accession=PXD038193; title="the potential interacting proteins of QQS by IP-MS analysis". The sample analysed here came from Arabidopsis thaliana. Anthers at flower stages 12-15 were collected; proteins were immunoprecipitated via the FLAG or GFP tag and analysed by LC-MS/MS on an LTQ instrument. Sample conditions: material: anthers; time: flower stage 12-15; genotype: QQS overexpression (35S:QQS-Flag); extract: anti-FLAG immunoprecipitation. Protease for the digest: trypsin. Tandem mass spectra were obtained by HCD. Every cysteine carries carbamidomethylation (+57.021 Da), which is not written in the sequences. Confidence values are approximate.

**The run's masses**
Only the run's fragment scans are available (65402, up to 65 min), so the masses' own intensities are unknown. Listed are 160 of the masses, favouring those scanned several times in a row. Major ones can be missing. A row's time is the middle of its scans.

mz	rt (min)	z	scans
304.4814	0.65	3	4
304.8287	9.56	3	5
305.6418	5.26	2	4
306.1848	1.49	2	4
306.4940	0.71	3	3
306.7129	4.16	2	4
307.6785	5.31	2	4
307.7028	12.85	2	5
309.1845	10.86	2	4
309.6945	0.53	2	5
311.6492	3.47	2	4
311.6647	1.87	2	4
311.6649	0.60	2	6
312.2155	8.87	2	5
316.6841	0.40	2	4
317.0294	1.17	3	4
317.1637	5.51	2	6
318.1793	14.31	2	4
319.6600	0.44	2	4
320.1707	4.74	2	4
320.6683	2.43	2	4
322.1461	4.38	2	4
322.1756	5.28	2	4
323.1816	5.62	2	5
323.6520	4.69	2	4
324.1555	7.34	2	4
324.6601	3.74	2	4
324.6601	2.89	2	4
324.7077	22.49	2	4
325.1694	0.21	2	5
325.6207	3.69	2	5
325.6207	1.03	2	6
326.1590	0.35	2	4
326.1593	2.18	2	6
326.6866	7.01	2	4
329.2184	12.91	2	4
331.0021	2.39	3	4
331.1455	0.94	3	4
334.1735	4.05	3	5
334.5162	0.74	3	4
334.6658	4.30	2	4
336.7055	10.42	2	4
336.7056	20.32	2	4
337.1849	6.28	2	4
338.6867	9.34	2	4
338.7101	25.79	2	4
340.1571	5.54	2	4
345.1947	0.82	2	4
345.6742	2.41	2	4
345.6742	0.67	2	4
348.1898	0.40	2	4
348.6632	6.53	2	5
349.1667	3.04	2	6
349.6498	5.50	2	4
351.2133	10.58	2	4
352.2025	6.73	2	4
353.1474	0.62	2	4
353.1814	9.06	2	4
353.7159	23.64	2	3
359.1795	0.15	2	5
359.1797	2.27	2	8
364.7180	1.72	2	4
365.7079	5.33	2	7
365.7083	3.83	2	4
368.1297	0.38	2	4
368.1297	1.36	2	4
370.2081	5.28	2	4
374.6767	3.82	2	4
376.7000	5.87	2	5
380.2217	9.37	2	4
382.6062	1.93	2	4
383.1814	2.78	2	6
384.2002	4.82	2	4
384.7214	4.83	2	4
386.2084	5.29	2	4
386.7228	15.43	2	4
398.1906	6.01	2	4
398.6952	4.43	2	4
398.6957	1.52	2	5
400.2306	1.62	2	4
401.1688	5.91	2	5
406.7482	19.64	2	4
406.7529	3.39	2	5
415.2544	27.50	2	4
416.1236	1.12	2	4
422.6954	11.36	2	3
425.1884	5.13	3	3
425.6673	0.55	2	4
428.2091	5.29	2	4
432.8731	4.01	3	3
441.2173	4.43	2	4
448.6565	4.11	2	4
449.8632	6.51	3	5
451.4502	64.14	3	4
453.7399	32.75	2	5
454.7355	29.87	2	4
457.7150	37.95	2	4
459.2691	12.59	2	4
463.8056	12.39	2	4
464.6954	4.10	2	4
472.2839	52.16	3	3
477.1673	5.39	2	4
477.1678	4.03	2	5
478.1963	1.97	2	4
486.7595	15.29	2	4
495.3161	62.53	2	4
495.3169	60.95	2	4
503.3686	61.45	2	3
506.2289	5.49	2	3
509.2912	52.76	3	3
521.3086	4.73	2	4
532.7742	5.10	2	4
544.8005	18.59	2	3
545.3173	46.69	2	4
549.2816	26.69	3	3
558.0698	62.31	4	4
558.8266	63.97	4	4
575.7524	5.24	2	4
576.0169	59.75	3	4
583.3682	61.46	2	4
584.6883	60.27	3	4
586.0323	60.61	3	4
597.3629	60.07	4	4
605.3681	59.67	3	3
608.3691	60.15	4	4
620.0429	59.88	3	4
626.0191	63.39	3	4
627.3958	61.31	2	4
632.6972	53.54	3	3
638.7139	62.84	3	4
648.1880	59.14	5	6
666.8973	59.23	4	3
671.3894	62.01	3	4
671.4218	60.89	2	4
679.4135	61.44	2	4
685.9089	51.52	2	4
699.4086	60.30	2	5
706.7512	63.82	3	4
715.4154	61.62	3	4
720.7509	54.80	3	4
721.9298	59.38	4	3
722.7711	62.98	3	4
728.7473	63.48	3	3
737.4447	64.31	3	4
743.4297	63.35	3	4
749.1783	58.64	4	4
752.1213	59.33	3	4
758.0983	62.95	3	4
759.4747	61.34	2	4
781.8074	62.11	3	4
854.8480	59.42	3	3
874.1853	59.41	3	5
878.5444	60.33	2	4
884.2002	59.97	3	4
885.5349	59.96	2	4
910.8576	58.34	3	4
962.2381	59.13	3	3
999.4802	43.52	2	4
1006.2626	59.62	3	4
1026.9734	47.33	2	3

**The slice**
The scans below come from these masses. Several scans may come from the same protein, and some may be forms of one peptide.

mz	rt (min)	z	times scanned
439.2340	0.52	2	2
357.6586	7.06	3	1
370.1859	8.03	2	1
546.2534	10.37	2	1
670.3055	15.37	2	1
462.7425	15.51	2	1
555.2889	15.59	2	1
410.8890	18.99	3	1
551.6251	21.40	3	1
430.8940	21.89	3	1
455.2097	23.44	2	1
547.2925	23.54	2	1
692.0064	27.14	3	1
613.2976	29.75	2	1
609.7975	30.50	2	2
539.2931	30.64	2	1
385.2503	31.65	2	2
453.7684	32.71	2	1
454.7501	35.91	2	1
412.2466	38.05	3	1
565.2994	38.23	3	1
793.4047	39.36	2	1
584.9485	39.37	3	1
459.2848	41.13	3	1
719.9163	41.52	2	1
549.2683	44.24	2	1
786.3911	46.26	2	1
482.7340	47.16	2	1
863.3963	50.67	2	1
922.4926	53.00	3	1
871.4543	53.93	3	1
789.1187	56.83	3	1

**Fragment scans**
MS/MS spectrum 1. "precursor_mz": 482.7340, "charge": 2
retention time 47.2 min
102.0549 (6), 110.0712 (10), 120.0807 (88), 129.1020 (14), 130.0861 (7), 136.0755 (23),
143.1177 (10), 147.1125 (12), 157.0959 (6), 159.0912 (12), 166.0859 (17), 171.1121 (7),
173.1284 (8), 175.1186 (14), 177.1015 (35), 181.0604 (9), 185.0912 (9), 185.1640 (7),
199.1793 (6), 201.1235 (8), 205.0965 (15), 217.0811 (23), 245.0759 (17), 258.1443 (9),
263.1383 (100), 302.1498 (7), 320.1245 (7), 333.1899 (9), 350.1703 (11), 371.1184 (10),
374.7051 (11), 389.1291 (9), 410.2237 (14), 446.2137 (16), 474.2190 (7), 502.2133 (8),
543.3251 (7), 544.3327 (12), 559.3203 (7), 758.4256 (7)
Potential peptides:
1. DESGILSPF - secure, 99%
Identified fragments: 102.0549 = imm(E); 120.0807 = imm(F); 143.1177 = internal GI-CO; 157.0959 = internal SP-CO; 166.0859 = y1; 171.1121 = internal GI; 173.1284 = internal LS-CO; 185.0912 = internal SP; 201.1235 = internal LS; 217.0811 = a2; 245.0759 = b2; 258.1443 = internal SGI; 263.1383 = y2; 350.1703 = y3; 371.1184 = b4-H2O; 389.1291 = b4; 474.2190 = p-NH3^2; 502.2133 = b5

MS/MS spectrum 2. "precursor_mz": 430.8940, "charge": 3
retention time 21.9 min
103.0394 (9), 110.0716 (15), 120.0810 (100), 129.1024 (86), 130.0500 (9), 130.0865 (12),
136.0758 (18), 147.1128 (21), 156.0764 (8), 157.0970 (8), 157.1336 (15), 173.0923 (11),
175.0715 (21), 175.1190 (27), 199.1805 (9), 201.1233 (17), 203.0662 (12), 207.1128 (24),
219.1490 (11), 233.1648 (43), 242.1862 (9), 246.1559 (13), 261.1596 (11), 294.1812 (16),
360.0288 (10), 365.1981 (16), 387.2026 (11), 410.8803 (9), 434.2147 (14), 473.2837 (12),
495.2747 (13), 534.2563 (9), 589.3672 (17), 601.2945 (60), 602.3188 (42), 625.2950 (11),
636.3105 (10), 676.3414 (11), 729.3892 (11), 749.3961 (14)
Potential peptides:
1. DSVFLKPEEAR - secure, 99%
Identified fragments: 120.0810 = imm(F); 175.0715 = a2; 175.1190 = y1; 203.0662 = b2; 246.1559 = y2; 365.1981 = y6^2; 495.2747 = y8^2; 601.2945 = y5; 729.3892 = y6

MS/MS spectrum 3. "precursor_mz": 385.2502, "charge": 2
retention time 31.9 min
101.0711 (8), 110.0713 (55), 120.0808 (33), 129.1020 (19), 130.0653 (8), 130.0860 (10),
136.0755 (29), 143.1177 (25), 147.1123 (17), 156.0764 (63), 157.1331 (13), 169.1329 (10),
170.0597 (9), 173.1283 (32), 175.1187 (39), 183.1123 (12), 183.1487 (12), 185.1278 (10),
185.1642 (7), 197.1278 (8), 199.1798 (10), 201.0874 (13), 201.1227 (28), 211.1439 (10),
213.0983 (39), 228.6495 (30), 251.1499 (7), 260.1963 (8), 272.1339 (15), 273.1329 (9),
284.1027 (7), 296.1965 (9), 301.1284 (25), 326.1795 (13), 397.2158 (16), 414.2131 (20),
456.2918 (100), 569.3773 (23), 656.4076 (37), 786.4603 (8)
Potential peptides:
1. LSLPLAR - probable, 90%
Identified fragments: 173.1283 = a2; 175.1187 = y1; 183.1123 = b2-H2O; 201.1227 = b2; 228.6495 = y4^2; 296.1965 = b3-H2O; 456.2918 = y4; 569.3773 = y5; 656.4076 = y6

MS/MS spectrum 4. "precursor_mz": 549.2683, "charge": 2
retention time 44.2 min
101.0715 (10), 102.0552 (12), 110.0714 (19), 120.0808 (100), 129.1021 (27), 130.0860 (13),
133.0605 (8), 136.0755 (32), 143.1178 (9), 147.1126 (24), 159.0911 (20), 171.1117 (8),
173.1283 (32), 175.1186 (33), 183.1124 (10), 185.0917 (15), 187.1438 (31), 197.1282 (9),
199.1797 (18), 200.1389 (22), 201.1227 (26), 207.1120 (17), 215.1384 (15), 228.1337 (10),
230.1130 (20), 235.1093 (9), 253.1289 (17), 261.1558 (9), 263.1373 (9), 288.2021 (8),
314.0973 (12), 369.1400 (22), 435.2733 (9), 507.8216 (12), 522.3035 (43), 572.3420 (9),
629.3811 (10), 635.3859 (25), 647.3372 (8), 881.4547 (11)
Potential peptides:
1. ESDMLSFIR - secure, 99%
Identified fragments: 102.0552 = a1; 120.0808 = imm(F); 175.1186 = y1; 288.2021 = y2; 314.0973 = b3-H2O; 435.2733 = y3; 522.3035 = y4; 635.3859 = y5; 881.4547 = y7

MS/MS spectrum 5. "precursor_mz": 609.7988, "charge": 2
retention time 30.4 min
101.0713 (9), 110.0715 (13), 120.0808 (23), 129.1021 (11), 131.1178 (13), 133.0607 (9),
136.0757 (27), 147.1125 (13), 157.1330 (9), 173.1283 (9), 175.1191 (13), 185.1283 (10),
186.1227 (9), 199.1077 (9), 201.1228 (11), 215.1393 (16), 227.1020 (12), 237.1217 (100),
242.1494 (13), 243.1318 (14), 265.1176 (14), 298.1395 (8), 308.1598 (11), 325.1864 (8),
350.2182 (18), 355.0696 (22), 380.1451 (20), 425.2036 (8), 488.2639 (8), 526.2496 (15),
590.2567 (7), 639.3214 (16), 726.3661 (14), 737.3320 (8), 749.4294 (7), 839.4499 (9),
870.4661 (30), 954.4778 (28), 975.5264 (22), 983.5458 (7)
Potential peptides:
1. TYDLSITYDK - secure, 99%
Identified fragments: 129.1021 = y1-H2O; 136.0757 = imm(Y); 147.1125 = y1; 237.1217 = a2; 265.1176 = b2; 380.1451 = b3; 425.2036 = y3; 526.2496 = y4; 726.3661 = y6; 839.4499 = y7; 954.4778 = y8

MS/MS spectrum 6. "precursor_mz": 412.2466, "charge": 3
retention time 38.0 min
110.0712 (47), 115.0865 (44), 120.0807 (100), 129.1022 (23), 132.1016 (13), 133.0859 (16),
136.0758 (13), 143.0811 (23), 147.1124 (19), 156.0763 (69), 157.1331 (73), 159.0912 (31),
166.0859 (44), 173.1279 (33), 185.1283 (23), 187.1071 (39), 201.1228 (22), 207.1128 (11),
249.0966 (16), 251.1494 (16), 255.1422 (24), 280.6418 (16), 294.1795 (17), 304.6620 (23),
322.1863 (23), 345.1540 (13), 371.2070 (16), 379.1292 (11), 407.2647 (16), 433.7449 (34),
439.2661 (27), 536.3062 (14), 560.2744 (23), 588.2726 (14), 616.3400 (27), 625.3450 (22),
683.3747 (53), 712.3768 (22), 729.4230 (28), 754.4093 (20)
Potential peptides:
1. AIAIHLAELGAR - probable, 90%
Identified fragments: 110.0712 = imm(H); 157.1331 = a2; 185.1283 = b2; 322.1863 = internal AIH; 433.7449 = y8^2; 616.3400 = y6; 729.4230 = y7
Probable second peptide in the scan: AAFELFK/2 at m/z 413.23, with 143.0811 = b2; 147.1124 = y1; 294.1795 = y2; 407.2647 = y3; 536.3062 = y4; 683.3747 = y5; 754.4093 = y6

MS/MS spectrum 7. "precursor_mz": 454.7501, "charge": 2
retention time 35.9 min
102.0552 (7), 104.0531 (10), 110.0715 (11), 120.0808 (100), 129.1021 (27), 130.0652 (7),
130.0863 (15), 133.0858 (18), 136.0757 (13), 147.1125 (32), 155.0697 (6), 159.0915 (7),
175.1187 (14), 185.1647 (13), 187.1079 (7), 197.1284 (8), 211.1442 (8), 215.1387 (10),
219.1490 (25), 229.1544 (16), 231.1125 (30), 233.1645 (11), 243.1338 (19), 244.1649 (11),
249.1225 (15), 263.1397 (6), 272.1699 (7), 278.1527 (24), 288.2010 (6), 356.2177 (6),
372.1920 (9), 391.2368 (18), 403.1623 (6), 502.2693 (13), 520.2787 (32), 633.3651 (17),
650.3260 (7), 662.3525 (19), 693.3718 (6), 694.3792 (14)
Potential peptides:
1. M[+15.9949]KIELMK - probable, 90%
Identified fragments: 102.0552 = imm(E); 104.0531 = imm(M); 129.1021 = y1-H2O; 130.0863 = y1-NH3; 147.1125 = y1; 278.1527 = y2; 356.2177 = internal IEL; 372.1920 = b3-NH3; 391.2368 = y3; 502.2693 = y4-H2O; 520.2787 = y4; 633.3651 = y5

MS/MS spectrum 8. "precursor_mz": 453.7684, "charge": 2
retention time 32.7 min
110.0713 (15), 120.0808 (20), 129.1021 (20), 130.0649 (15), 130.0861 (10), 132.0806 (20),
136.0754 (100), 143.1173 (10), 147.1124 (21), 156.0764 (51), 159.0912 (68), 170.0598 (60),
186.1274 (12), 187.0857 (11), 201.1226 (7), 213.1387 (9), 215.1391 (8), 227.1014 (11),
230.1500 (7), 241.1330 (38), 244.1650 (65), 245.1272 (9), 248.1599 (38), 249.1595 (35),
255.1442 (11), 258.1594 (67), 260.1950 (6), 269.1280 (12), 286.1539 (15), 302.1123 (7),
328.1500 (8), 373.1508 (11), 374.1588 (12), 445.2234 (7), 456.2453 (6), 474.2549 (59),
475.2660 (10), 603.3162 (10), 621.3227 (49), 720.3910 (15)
Potential peptides:
1. LELQLYK - uncertain, 40%
2. none of these - uncertain, 60%
Identified fragments: 129.1021 = y1-H2O; 130.0861 = y1-NH3; 136.0754 = imm(Y); 147.1124 = y1; 215.1391 = a2

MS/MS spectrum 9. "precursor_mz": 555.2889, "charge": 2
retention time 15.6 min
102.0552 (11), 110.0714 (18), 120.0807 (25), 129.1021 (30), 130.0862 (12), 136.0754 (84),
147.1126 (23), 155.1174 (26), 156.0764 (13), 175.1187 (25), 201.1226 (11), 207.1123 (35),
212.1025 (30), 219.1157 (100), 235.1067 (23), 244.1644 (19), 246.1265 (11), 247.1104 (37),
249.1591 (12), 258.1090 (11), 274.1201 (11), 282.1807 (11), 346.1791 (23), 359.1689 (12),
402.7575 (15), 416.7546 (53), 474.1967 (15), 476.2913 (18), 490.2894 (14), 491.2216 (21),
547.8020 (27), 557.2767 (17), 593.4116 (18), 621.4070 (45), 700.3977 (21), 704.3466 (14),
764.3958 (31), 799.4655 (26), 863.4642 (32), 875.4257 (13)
Potential peptides:
1. M[+15.9949]VVGSM[+15.9949]VGGIK - probable, 90%
Identified fragments: 129.1021 = y1-H2O; 130.0862 = y1-NH3; 147.1126 = y1; 219.1157 = a2; 247.1104 = b2; 282.1807 = b3-CH4SO; 346.1791 = b3; 700.3977 = y8-CH4SO; 764.3958 = y8; 799.4655 = y9-CH4SO; 863.4642 = y9

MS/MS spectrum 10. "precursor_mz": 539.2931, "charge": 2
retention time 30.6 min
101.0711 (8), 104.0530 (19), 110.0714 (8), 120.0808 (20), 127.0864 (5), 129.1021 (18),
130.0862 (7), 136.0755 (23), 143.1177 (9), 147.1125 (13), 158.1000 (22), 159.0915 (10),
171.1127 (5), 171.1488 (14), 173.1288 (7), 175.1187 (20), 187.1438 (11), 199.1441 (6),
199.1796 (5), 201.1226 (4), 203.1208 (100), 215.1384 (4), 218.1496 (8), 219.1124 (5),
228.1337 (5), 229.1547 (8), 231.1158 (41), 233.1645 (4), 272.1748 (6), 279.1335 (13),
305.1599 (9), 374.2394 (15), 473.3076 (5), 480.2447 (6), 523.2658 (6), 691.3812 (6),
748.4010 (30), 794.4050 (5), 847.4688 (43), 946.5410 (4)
Potential peptides:
1. MVVGSMVGGIK - secure, 99%
Identified fragments: 104.0530 = imm(M); 129.1021 = y1-H2O; 130.0862 = y1-NH3; 143.1177 = internal GI-CO; 147.1125 = y1; 171.1127 = internal GI; 171.1488 = internal VV-CO; 199.1441 = internal VV; 203.1208 = a2; 228.1337 = internal GGI; 231.1158 = b2; 374.2394 = y4; 473.3076 = y5; 691.3812 = y7; 748.4010 = y8; 847.4688 = y9; 946.5410 = y10

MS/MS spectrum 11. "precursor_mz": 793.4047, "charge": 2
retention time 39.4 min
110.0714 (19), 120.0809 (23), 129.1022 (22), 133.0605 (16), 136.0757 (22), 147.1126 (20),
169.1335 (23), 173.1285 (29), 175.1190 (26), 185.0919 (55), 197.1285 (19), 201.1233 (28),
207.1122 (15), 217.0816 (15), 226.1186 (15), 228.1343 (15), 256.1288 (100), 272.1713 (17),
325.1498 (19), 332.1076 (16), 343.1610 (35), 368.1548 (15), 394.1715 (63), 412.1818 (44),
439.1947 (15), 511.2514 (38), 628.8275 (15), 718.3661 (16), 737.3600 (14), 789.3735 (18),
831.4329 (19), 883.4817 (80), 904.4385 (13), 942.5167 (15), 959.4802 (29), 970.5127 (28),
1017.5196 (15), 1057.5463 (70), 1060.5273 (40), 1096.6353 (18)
Potential peptides:
1. [+42.0106]-AAASSVSSPPLCLAGR - probable, 90%
Identified fragments: 175.1190 = y1; 185.0919 = b2; 228.1343 = a3; 256.1288 = b3; 325.1498 = b4-H2O; 343.1610 = b4; 412.1818 = b5-H2O; 511.2514 = b6-H2O; 883.4817 = y8; 970.5127 = y9; 1057.5463 = y10

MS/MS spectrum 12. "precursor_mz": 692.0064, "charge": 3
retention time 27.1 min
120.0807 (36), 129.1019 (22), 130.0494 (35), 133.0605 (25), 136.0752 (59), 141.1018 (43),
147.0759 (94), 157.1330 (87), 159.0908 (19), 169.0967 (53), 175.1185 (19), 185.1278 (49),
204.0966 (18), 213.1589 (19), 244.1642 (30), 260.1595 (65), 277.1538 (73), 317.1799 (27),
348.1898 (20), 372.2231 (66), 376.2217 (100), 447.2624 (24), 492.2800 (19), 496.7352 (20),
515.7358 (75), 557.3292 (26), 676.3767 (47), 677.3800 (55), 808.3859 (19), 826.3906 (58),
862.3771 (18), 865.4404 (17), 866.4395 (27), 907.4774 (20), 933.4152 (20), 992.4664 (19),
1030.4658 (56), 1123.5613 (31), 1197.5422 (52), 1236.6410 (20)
Potential peptides:
1. APAFKPPAYTPAEDESSAPK - probable, 90%
Identified fragments: 120.0807 = imm(F); 129.1019 = y1-H2O; 136.0752 = imm(Y); 141.1018 = a2; 169.0967 = b2; 244.1642 = y2; 515.7358 = y10^2; 862.3771 = y8; 933.4152 = y9; 1030.4658 = y10

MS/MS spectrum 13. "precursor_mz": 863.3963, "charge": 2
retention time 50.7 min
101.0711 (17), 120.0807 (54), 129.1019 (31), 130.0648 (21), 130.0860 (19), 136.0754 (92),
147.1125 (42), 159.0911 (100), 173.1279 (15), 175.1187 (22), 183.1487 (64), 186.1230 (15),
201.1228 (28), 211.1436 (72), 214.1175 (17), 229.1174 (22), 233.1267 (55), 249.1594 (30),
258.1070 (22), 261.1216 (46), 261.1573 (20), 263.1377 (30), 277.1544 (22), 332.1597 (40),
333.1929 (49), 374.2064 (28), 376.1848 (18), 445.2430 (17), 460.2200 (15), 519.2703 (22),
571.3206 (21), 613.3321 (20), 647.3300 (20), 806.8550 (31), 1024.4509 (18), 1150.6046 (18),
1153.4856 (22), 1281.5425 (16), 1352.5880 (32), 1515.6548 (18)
Potential peptides:
1. LPYAQEDFDQWWK - secure, 99%
Identified fragments: 101.0711 = imm(Q); 120.0807 = imm(F); 129.1019 = y1-H2O; 130.0860 = y1-NH3; 136.0754 = imm(Y); 147.1125 = y1; 159.0911 = imm(W); 183.1487 = a2; 211.1436 = b2; 233.1267 = internal PY-CO; 258.1070 = internal QE; 261.1216 = internal PY; 332.1597 = internal PYA; 333.1929 = y2; 374.2064 = b3; 445.2430 = b4; 460.2200 = internal PYAQ; 519.2703 = y3; 647.3300 = y4; 806.8550 = y12^2; 1024.4509 = y7; 1153.4856 = y8; 1281.5425 = y9; 1352.5880 = y10; 1515.6548 = y11

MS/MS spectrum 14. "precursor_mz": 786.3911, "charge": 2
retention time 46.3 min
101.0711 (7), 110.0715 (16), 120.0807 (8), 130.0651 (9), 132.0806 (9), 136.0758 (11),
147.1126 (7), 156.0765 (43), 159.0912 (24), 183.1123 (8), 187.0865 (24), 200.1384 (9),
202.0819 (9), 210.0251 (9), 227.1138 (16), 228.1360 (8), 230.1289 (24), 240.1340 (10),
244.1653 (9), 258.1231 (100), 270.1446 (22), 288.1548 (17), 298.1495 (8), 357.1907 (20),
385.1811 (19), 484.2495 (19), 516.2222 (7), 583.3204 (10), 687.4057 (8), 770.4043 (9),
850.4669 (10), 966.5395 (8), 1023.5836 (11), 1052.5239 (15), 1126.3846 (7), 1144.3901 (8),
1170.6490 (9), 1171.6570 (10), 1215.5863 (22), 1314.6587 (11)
Potential peptides:
1. AWVYSDYGGVDVLK - probable, 90%
Identified fragments: 136.0758 = imm(Y); 147.1126 = y1; 159.0912 = imm(W); 230.1289 = a2; 258.1231 = b2; 357.1907 = b3; 687.4057 = y7; 850.4669 = y8; 1052.5239 = y10; 1215.5863 = y11; 1314.6587 = y12

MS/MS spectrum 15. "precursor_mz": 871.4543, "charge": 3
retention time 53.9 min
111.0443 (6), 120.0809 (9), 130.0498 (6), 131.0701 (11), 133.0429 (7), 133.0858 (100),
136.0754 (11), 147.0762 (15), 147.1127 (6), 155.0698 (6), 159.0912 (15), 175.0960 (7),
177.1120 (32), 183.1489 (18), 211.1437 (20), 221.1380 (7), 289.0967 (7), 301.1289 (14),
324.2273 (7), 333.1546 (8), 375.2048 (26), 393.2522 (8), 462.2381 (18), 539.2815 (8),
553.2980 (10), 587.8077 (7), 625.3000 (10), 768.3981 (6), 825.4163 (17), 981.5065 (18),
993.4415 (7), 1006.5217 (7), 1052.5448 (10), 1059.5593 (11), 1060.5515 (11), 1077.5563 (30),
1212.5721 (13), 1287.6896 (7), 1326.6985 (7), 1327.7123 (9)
Potential peptides:
1. IPDNLPLDGAAPLLCAGVTVYSPMK - secure, 99%
Identified fragments: 133.0429 = imm(C(cam)); 136.0754 = imm(Y); 147.1127 = y1; 183.1489 = a2; 211.1437 = b2; 289.0967 = internal CAG; 324.2273 = internal LPL; 375.2048 = y3; 462.2381 = y4; 553.2980 = b5; 625.3000 = y5; 768.3981 = y14^2; 825.4163 = y7; 981.5065 = y9; 1006.5217 = b10; 1052.5448 = y10; 1077.5563 = b11; 1212.5721 = y11; 1287.6896 = b13

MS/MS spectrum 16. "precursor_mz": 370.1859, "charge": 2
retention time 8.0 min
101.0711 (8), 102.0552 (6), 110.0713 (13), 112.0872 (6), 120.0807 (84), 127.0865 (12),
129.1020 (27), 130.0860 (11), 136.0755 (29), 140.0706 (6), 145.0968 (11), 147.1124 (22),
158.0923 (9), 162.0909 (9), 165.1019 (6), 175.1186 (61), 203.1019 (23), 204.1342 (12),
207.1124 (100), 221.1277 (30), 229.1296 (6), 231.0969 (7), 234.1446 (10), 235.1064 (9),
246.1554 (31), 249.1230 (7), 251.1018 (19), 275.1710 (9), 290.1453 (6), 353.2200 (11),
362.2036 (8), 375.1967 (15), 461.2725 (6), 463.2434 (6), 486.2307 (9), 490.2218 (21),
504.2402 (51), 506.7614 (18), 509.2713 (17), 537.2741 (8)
Potential peptides:
1. TEFSAGK - secure, 99%
Identified fragments: 102.0552 = imm(E); 120.0807 = imm(F); 129.1020 = y1-H2O; 130.0860 = y1-NH3; 147.1124 = y1; 203.1019 = a2; 204.1342 = y2; 231.0969 = b2; 275.1710 = y3; 362.2036 = y4; 509.2713 = y5

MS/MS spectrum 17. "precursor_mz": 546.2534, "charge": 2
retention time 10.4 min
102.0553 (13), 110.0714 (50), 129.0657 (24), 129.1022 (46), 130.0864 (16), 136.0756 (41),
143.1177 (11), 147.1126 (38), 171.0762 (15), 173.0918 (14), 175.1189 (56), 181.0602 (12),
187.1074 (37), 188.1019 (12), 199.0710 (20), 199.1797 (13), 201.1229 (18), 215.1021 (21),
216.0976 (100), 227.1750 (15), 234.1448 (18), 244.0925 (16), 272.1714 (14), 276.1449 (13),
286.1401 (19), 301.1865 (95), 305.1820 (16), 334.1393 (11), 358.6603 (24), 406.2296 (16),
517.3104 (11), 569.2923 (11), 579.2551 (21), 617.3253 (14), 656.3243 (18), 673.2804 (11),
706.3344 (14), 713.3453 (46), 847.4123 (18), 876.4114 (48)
Potential peptides:
1. TNYGSYTASK - secure, 99%
Identified fragments: 129.1022 = y1-H2O; 130.0864 = y1-NH3; 136.0756 = imm(Y); 147.1126 = y1; 173.0918 = internal TA; 188.1019 = a2; 199.0710 = b2-NH3; 216.0976 = b2; 234.1448 = y2; 276.1449 = y5-H2O^2; 305.1820 = y3; 406.2296 = y4; 569.2923 = y5; 656.3243 = y6; 713.3453 = y7; 876.4114 = y8

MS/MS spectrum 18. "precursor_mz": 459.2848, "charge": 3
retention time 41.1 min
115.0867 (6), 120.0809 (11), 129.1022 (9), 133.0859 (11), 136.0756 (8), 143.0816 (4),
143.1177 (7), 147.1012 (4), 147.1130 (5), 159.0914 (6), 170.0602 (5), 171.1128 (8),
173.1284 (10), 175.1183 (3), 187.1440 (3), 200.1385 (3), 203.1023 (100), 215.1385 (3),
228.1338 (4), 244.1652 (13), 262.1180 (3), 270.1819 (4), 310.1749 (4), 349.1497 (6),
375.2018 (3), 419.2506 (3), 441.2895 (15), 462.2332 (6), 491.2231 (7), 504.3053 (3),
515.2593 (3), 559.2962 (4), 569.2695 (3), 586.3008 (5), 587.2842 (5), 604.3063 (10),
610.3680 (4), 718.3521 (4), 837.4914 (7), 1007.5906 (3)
Potential peptides:
1. IGVVGLGGLGHVAVK - probable, 85%
2. none of these - outside chance, 15%
Identified fragments: 129.1022 = y1-H2O; 143.1177 = a2; 147.1130 = y1; 171.1128 = b2; 270.1819 = b3; 419.2506 = y9^2; 504.3053 = y11^2; 610.3680 = y6; 837.4914 = y9; 1007.5906 = y11

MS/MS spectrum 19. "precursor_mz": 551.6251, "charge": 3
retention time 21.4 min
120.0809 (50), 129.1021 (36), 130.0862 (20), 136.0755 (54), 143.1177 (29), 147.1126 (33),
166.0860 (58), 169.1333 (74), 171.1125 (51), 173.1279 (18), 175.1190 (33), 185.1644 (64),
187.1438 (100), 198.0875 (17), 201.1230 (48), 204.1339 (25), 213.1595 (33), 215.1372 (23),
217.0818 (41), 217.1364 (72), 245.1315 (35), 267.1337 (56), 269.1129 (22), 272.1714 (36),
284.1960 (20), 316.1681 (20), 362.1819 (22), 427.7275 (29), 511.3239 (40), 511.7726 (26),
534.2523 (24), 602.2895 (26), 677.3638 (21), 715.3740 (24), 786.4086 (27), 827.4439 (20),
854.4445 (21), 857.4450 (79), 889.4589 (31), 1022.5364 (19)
Potential peptides:
1. TITDLSPAPSHGSTLR - favoured, 75%
2. none of these - outside chance, 25%
Identified fragments: 175.1190 = y1; 187.1438 = a2; 215.1372 = b2; 427.7275 = y8^2; 511.7726 = y10^2; 854.4445 = y8; 1022.5364 = y10

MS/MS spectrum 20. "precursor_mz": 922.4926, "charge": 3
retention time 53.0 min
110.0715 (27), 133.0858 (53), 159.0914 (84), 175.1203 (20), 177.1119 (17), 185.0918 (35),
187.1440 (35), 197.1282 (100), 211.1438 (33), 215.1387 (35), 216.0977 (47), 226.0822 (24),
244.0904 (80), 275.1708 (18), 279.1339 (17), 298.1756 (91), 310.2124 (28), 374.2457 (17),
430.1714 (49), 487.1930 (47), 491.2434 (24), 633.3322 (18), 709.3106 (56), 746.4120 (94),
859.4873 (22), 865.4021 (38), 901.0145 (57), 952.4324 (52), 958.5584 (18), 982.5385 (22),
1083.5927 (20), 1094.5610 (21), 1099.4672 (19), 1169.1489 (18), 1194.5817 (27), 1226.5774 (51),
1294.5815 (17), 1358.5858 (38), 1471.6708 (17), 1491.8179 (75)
Potential peptides:
1. NEWGLTTYPLVPGHEIVGVVTEVGAK - probable, 90%
Identified fragments: 110.0715 = imm(H); 159.0914 = imm(W); 197.1282 = internal VP; 211.1438 = internal PL; 216.0977 = a2; 226.0822 = b2-H2O; 244.0904 = b2; 275.1708 = y3; 310.2124 = internal PLV; 430.1714 = b3; 487.1930 = b4; 633.3322 = internal PGHEIV; 746.4120 = y15^2; 859.4873 = y9; 901.0145 = y18^2; 958.5584 = y10; 982.5385 = y19^2; 1083.5927 = y21^2; 1491.8179 = y15
Probable second peptide in the scan: LTTPSFGDLNHLISATM[+15.9949]SGVTCCLR/3 at m/z 923.11, with 175.1203 = y1; 215.1387 = b2; 709.3106 = y5; 865.4021 = y7; 952.4324 = y8; 1099.4672 = y9; 1358.5858 = y12; 1471.6708 = y13

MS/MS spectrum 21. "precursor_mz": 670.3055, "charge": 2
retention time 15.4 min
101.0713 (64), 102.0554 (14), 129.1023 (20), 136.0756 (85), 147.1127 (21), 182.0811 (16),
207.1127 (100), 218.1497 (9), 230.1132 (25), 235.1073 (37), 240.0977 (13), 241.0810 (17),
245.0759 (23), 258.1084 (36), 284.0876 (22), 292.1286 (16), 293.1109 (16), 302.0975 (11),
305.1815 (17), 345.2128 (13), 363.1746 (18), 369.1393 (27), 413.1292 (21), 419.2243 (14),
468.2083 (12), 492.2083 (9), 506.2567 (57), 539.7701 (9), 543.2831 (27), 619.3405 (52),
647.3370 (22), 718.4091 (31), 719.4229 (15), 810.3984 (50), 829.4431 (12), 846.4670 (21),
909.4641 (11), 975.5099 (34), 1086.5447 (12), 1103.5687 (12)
Potential peptides:
1. EGDEVYANVSEK - probable, 90%
Identified fragments: 102.0554 = a1; 129.1023 = y1-H2O; 136.0756 = imm(Y); 147.1127 = y1; 284.0876 = b3-H2O; 302.0975 = b3; 413.1292 = b4-H2O; 647.3370 = y6; 810.3984 = y7; 909.4641 = y8
Probable second peptide in the scan: AYQEQVLSNSAK/2 at m/z 669.34, with 218.1497 = y2; 235.1073 = b2; 305.1815 = y3; 419.2243 = y4; 492.2083 = b4; 506.2567 = y5; 619.3405 = y6; 718.4091 = y7; 846.4670 = y8; 975.5099 = y9; 1103.5687 = y10

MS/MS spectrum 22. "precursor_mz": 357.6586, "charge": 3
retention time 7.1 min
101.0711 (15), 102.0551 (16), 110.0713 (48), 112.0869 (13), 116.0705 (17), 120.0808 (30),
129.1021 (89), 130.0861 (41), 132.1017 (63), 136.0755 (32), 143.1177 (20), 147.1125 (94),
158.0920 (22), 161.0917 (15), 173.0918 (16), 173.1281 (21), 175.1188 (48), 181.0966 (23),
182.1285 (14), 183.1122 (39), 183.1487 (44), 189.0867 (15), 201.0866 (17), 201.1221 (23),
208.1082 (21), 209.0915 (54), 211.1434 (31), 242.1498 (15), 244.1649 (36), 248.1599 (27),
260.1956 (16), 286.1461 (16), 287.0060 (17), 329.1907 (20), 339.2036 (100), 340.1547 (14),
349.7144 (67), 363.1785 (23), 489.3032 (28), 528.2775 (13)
Potential peptides: no reliable match

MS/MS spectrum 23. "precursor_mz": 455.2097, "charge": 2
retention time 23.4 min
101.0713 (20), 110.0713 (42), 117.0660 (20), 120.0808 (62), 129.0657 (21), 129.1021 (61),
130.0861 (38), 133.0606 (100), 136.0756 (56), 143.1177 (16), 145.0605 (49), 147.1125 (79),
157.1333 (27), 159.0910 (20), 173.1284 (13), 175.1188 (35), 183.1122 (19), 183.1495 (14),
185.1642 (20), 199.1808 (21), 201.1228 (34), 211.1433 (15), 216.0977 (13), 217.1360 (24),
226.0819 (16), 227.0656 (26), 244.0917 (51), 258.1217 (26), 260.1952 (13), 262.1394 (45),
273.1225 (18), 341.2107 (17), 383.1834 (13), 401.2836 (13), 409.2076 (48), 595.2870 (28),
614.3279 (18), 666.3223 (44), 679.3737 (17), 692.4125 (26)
Potential peptides:
1. DQAWFDK - secure, 99%
Identified fragments: 101.0713 = imm(Q); 120.0808 = imm(F); 129.1021 = y1-H2O; 130.0861 = y1-NH3; 147.1125 = y1; 159.0910 = imm(W); 216.0977 = a2; 226.0819 = b2-H2O; 227.0656 = b2-NH3; 244.0917 = b2; 262.1394 = y2; 409.2076 = y3; 595.2870 = y4; 666.3223 = y5

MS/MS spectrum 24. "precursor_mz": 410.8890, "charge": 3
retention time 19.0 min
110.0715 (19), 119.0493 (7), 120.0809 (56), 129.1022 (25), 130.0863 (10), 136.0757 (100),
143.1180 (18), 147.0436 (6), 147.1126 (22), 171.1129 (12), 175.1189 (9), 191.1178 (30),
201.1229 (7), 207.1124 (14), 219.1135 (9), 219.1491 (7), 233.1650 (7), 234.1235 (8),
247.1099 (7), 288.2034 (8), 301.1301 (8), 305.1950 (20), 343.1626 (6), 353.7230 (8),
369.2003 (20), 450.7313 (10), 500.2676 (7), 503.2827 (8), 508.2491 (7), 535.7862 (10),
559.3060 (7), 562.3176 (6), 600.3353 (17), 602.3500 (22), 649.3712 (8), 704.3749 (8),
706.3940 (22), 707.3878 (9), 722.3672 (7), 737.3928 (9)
Potential peptides:
1. TSIVFAAQEHK - uncertain, 60%
2. none of these - uncertain, 40%
Identified fragments: 110.0715 = imm(H); 120.0809 = imm(F); 129.1022 = y1-H2O; 130.0863 = y1-NH3; 147.1126 = y1; 207.1124 = y3^2

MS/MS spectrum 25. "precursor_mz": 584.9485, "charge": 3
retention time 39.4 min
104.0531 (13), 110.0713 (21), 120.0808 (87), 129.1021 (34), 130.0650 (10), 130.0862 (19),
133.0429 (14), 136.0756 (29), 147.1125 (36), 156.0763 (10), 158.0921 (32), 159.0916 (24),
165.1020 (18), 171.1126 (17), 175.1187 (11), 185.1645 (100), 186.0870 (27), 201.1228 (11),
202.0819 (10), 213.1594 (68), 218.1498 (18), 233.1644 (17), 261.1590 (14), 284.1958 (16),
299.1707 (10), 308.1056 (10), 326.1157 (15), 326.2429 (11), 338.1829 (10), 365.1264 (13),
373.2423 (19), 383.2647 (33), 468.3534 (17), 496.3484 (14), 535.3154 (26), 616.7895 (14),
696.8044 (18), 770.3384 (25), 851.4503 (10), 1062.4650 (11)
Potential peptides:
1. VLFCGICHTDLSMAK as its M+1 isotope - probable, 90%
Identified fragments: 104.0531 = imm(M); 110.0713 = imm(H); 120.0808 = imm(F); 129.1021 = y1-H2O; 130.0862 = y1-NH3; 133.0429 = imm(C(cam)); 147.1125 = y1; 171.1126 = internal GI; 185.1645 = a2; 201.1228 = y2-NH3; 213.1594 = b2; 218.1498 = y2; 233.1644 = internal LF-CO; 261.1590 = internal LF; 308.1056 = internal FC; 365.1264 = internal FCG; 616.7895 = y11^2; 696.8044 = y12^2; 770.3384 = y13^2; 1062.4650 = y9

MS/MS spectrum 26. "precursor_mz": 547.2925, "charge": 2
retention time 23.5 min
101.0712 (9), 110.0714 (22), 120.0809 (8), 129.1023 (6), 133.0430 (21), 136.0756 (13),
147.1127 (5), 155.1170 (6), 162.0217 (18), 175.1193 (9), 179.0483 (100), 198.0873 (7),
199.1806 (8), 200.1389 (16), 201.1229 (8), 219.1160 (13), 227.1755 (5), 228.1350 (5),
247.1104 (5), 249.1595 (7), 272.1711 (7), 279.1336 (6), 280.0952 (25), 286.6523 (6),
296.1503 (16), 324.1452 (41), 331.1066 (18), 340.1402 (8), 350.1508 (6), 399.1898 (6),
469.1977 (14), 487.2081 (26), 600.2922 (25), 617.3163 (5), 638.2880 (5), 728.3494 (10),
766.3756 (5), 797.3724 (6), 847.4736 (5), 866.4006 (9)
Compared with scan 9, this peptide measures about 15.99 Da lighter. Shared peaks include scan 9's b2 and y1. Moved by the same mass: scan 9's y9 to 847.4736.
Potential peptides:
1. M[+15.9949]VVGSMVGGIK - uncertain, 60%
2. none of these - uncertain, 40%
Identified fragments: 129.1023 = y1-H2O; 147.1127 = y1; 219.1160 = a2; 247.1104 = b2; 847.4736 = y9

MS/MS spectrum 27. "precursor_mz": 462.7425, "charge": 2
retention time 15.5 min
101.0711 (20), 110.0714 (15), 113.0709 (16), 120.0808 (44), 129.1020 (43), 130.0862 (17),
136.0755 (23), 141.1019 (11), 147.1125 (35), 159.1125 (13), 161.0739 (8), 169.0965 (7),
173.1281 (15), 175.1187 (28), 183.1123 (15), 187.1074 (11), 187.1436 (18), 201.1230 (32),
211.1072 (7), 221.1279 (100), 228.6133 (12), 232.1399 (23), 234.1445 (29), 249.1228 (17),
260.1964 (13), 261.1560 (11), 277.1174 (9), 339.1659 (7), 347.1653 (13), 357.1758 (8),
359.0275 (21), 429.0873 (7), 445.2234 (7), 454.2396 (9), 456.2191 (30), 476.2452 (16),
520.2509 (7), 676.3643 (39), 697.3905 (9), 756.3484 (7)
Potential peptides:
1. TFSLSQNK - secure, 98%
Identified fragments: 101.0711 = imm(Q); 120.0808 = imm(F); 129.1020 = y1-H2O; 130.0862 = y1-NH3; 147.1125 = y1; 221.1279 = a2; 249.1228 = b2; 261.1560 = y2; 476.2452 = y4; 676.3643 = y6

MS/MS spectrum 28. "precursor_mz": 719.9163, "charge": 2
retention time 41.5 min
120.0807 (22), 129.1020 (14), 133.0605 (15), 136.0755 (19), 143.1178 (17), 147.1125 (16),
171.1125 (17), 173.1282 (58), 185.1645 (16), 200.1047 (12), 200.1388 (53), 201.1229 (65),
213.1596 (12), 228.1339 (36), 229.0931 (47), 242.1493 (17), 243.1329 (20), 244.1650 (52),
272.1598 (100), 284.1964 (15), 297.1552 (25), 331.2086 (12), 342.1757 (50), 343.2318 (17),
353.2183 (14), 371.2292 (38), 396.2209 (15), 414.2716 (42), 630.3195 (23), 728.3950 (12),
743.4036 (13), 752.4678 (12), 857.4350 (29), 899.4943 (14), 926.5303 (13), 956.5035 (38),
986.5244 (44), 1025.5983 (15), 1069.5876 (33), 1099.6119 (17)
Potential peptides:
1. NISVVSSPQIPGLK - probable, 90%
Identified fragments: 129.1020 = y1-H2O; 147.1125 = y1; 200.1388 = a2; 228.1339 = b2; 297.1552 = b3-H2O; 396.2209 = b4-H2O; 414.2716 = y4; 752.4678 = y7; 926.5303 = y9; 1025.5983 = y10
Probable second peptide in the scan: NNLISGVIPSDVGR/2 at m/z 720.90, with 229.0931 = b2; 331.2086 = y3; 342.1757 = b3; 630.3195 = y6; 743.4036 = y7; 899.4943 = y9; 986.5244 = y10; 1099.6119 = y11

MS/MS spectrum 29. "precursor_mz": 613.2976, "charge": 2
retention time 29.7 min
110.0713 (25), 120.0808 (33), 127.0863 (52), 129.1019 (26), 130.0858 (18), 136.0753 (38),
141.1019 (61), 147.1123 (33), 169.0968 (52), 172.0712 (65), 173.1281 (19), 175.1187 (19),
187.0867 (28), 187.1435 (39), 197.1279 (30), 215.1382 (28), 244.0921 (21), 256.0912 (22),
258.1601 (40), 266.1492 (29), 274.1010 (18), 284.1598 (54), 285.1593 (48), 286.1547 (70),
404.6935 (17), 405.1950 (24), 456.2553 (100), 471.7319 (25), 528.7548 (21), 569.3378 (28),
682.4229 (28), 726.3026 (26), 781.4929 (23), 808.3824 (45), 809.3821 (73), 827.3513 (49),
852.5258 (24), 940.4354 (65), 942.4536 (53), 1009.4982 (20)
Potential peptides:
1. VWLTGYDESR - probable, 90%
Identified fragments: 136.0753 = imm(Y); 175.1187 = y1; 258.1601 = a2; 286.1547 = b2; 726.3026 = y6; 827.3513 = y7; 940.4354 = y8
Probable second peptide in the scan: GDAAEVLLPPSR/2 at m/z 612.83, with 244.0921 = b3; 456.2553 = y4; 569.3378 = y5; 682.4229 = y6; 781.4929 = y7

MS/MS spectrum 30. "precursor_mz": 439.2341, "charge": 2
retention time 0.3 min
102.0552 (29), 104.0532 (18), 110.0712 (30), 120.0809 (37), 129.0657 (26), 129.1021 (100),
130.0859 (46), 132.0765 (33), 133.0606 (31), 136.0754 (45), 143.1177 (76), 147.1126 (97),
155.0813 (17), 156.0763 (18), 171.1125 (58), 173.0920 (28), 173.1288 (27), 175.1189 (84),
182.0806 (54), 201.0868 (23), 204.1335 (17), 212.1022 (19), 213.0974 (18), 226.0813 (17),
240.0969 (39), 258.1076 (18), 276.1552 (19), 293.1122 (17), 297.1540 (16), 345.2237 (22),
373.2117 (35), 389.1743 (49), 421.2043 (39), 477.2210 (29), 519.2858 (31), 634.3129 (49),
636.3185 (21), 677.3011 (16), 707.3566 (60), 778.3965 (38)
Potential peptides:
1. VAATASTEK - secure, 99%
Identified fragments: 102.0552 = imm(E); 129.1021 = y1-H2O; 130.0859 = y1-NH3; 143.1177 = a2; 147.1126 = y1; 171.1125 = b2; 276.1552 = y2; 636.3185 = y6; 707.3566 = y7; 778.3965 = y8

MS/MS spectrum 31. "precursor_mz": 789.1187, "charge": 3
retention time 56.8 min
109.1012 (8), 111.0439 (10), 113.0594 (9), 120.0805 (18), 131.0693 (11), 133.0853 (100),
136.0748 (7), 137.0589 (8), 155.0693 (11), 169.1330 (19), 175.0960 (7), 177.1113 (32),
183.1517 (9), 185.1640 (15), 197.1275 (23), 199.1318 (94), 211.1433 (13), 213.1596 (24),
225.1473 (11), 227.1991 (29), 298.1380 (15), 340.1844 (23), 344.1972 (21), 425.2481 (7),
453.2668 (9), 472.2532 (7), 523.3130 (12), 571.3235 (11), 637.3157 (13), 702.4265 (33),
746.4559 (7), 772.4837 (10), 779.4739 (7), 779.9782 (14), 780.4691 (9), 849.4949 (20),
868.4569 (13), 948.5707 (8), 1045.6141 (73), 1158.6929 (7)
Potential peptides:
1. LVMVGAPAEPLELPVFPLIFGR - probable, 90%
Identified fragments: 120.0805 = imm(F); 185.1640 = a2; 213.1596 = b2; 298.1380 = internal PAE; 340.1844 = internal EPL; 344.1972 = b3; 425.2481 = y7^2; 453.2668 = internal PLEL; 523.3130 = y9^2; 571.3235 = b6; 637.3157 = internal PAEPLE; 702.4265 = y6; 849.4949 = y7; 868.4569 = b9; 948.5707 = y8; 1045.6141 = y9; 1158.6929 = y10

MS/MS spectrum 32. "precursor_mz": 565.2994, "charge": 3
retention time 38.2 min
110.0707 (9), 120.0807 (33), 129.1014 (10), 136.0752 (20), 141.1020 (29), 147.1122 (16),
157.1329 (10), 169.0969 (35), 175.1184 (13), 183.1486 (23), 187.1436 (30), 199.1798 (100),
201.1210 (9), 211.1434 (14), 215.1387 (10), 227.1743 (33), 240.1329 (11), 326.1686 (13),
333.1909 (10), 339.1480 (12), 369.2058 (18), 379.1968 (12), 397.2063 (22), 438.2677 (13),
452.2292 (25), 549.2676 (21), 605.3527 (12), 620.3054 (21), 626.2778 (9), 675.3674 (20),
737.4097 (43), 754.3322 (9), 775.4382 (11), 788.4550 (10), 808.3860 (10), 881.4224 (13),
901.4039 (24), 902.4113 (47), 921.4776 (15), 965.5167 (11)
Potential peptides: unassigned

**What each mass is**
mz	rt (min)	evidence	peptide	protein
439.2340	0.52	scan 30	VAATASTEK	AOR
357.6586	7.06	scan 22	unknown	-
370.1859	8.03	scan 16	TEFSAGK	AOR
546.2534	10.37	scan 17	TNYGSYTASK	ChlADR2
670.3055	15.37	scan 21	EGDEVYANVSEK	AOR
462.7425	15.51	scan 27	TFSLSQNK	NOT10
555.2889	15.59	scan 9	M[+15.9949]VVGSM[+15.9949]VGGIK	CAD7
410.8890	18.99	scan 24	TSIVFAAQEHK (uncertain)	ADT5 (or a close relative), if the peptide is right
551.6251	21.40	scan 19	TITDLSPAPSHGSTLR (uncertain)	ADT5, if the peptide is right
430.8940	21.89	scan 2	DSVFLKPEEAR	NOT10
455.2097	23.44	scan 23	DQAWFDK	Thioredoxin superfamily protein (Q9LYA5)
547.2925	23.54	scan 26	M[+15.9949]VVGSMVGGIK (uncertain)	CAD7, if the peptide is right
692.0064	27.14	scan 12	APAFKPPAYTPAEDESSAPK	Thioredoxin superfamily protein (Q9LYA5)
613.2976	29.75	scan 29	VWLTGYDESR	ATG3
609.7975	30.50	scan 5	TYDLSITYDK	ATG3
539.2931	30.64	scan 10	MVVGSMVGGIK	CAD7
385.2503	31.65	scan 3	LSLPLAR	NOT10
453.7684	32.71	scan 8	LELQLYK (only a guess)	NOT10, if the peptide is right
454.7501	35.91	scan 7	M[+15.9949]KIELMK	-
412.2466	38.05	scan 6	AIAIHLAELGAR	ChlADR2 (or a close relative)
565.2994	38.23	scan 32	unknown	-
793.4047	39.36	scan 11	[+42.0106]-AAASSVSSPPLCLAGR	ChlADR2
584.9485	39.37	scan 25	VLFCGICHTDLSMAK as its M+1 isotope	CAD7
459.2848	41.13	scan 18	IGVVGLGGLGHVAVK	CAD7
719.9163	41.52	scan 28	NISVVSSPQIPGLK	ELP4
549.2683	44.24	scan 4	ESDMLSFIR	ELP4
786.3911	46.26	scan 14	AWVYSDYGGVDVLK	AOR
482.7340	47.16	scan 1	DESGILSPF	CAD7
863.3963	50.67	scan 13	LPYAQEDFDQWWK	NOT10
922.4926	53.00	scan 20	NEWGLTTYPLVPGHEIVGVVTEVGAK	CAD7
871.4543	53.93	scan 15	IPDNLPLDGAAPLLCAGVTVYSPMK	CAD7
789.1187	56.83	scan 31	LVMVGAPAEPLELPVFPLIFGR	CAD7

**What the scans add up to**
- Scans 1, 9, 10, 15, 18, 20, 25 and 31: 7 peptides of Cinnamyl alcohol dehydrogenase 7 (CAD7, Q02971). These scans cover residues 16-24, 40-80, 148-172, 183-197, 270-291 and 293-303 of its 357 residues. Scan 26 may belong here too.
- Scans 2, 3, 13 and 27: 4 peptides of AT5g35440/MOK9_2 (NOT10, Q93ZI7). These scans cover residues 402-409, 508-514, 669-681 and 700-710 of its 786 residues. Scan 8 may belong here too.
- Scans 4 and 28: 2 peptides of Elongator complex protein 4 (ELP4, Q9C778). These scans cover residues 15-28 and 219-227 of its 355 residues.
- Scans 5 and 29: 2 peptides of Autophagy-related protein 3 (ATG3, Q0WWQ1). These scans cover residues 194-203 and 210-219 of its 313 residues.
- Scans 6, 11 and 17: 3 peptides of NADPH-dependent aldehyde reductase 2, chloroplastic (ChlADR2, Q9SQR2). These scans cover residues 2-17, 31-42 and 174-183 of its 272 residues. 1 of the peptides could also come from a close relative.
- Scans 12 and 23: 2 peptides of Thioredoxin superfamily protein (At5g14240, Q9LYA5). These scans cover residues 32-58 of its 256 residues.
- Scans 14, 16, 21 and 30: 4 peptides of NADPH-dependent alkenal/one oxidoreductase, chloroplastic (AOR, Q9ZUC1). These scans cover residues 80-93, 160-171, 222-228 and 256-264 of its 386 residues.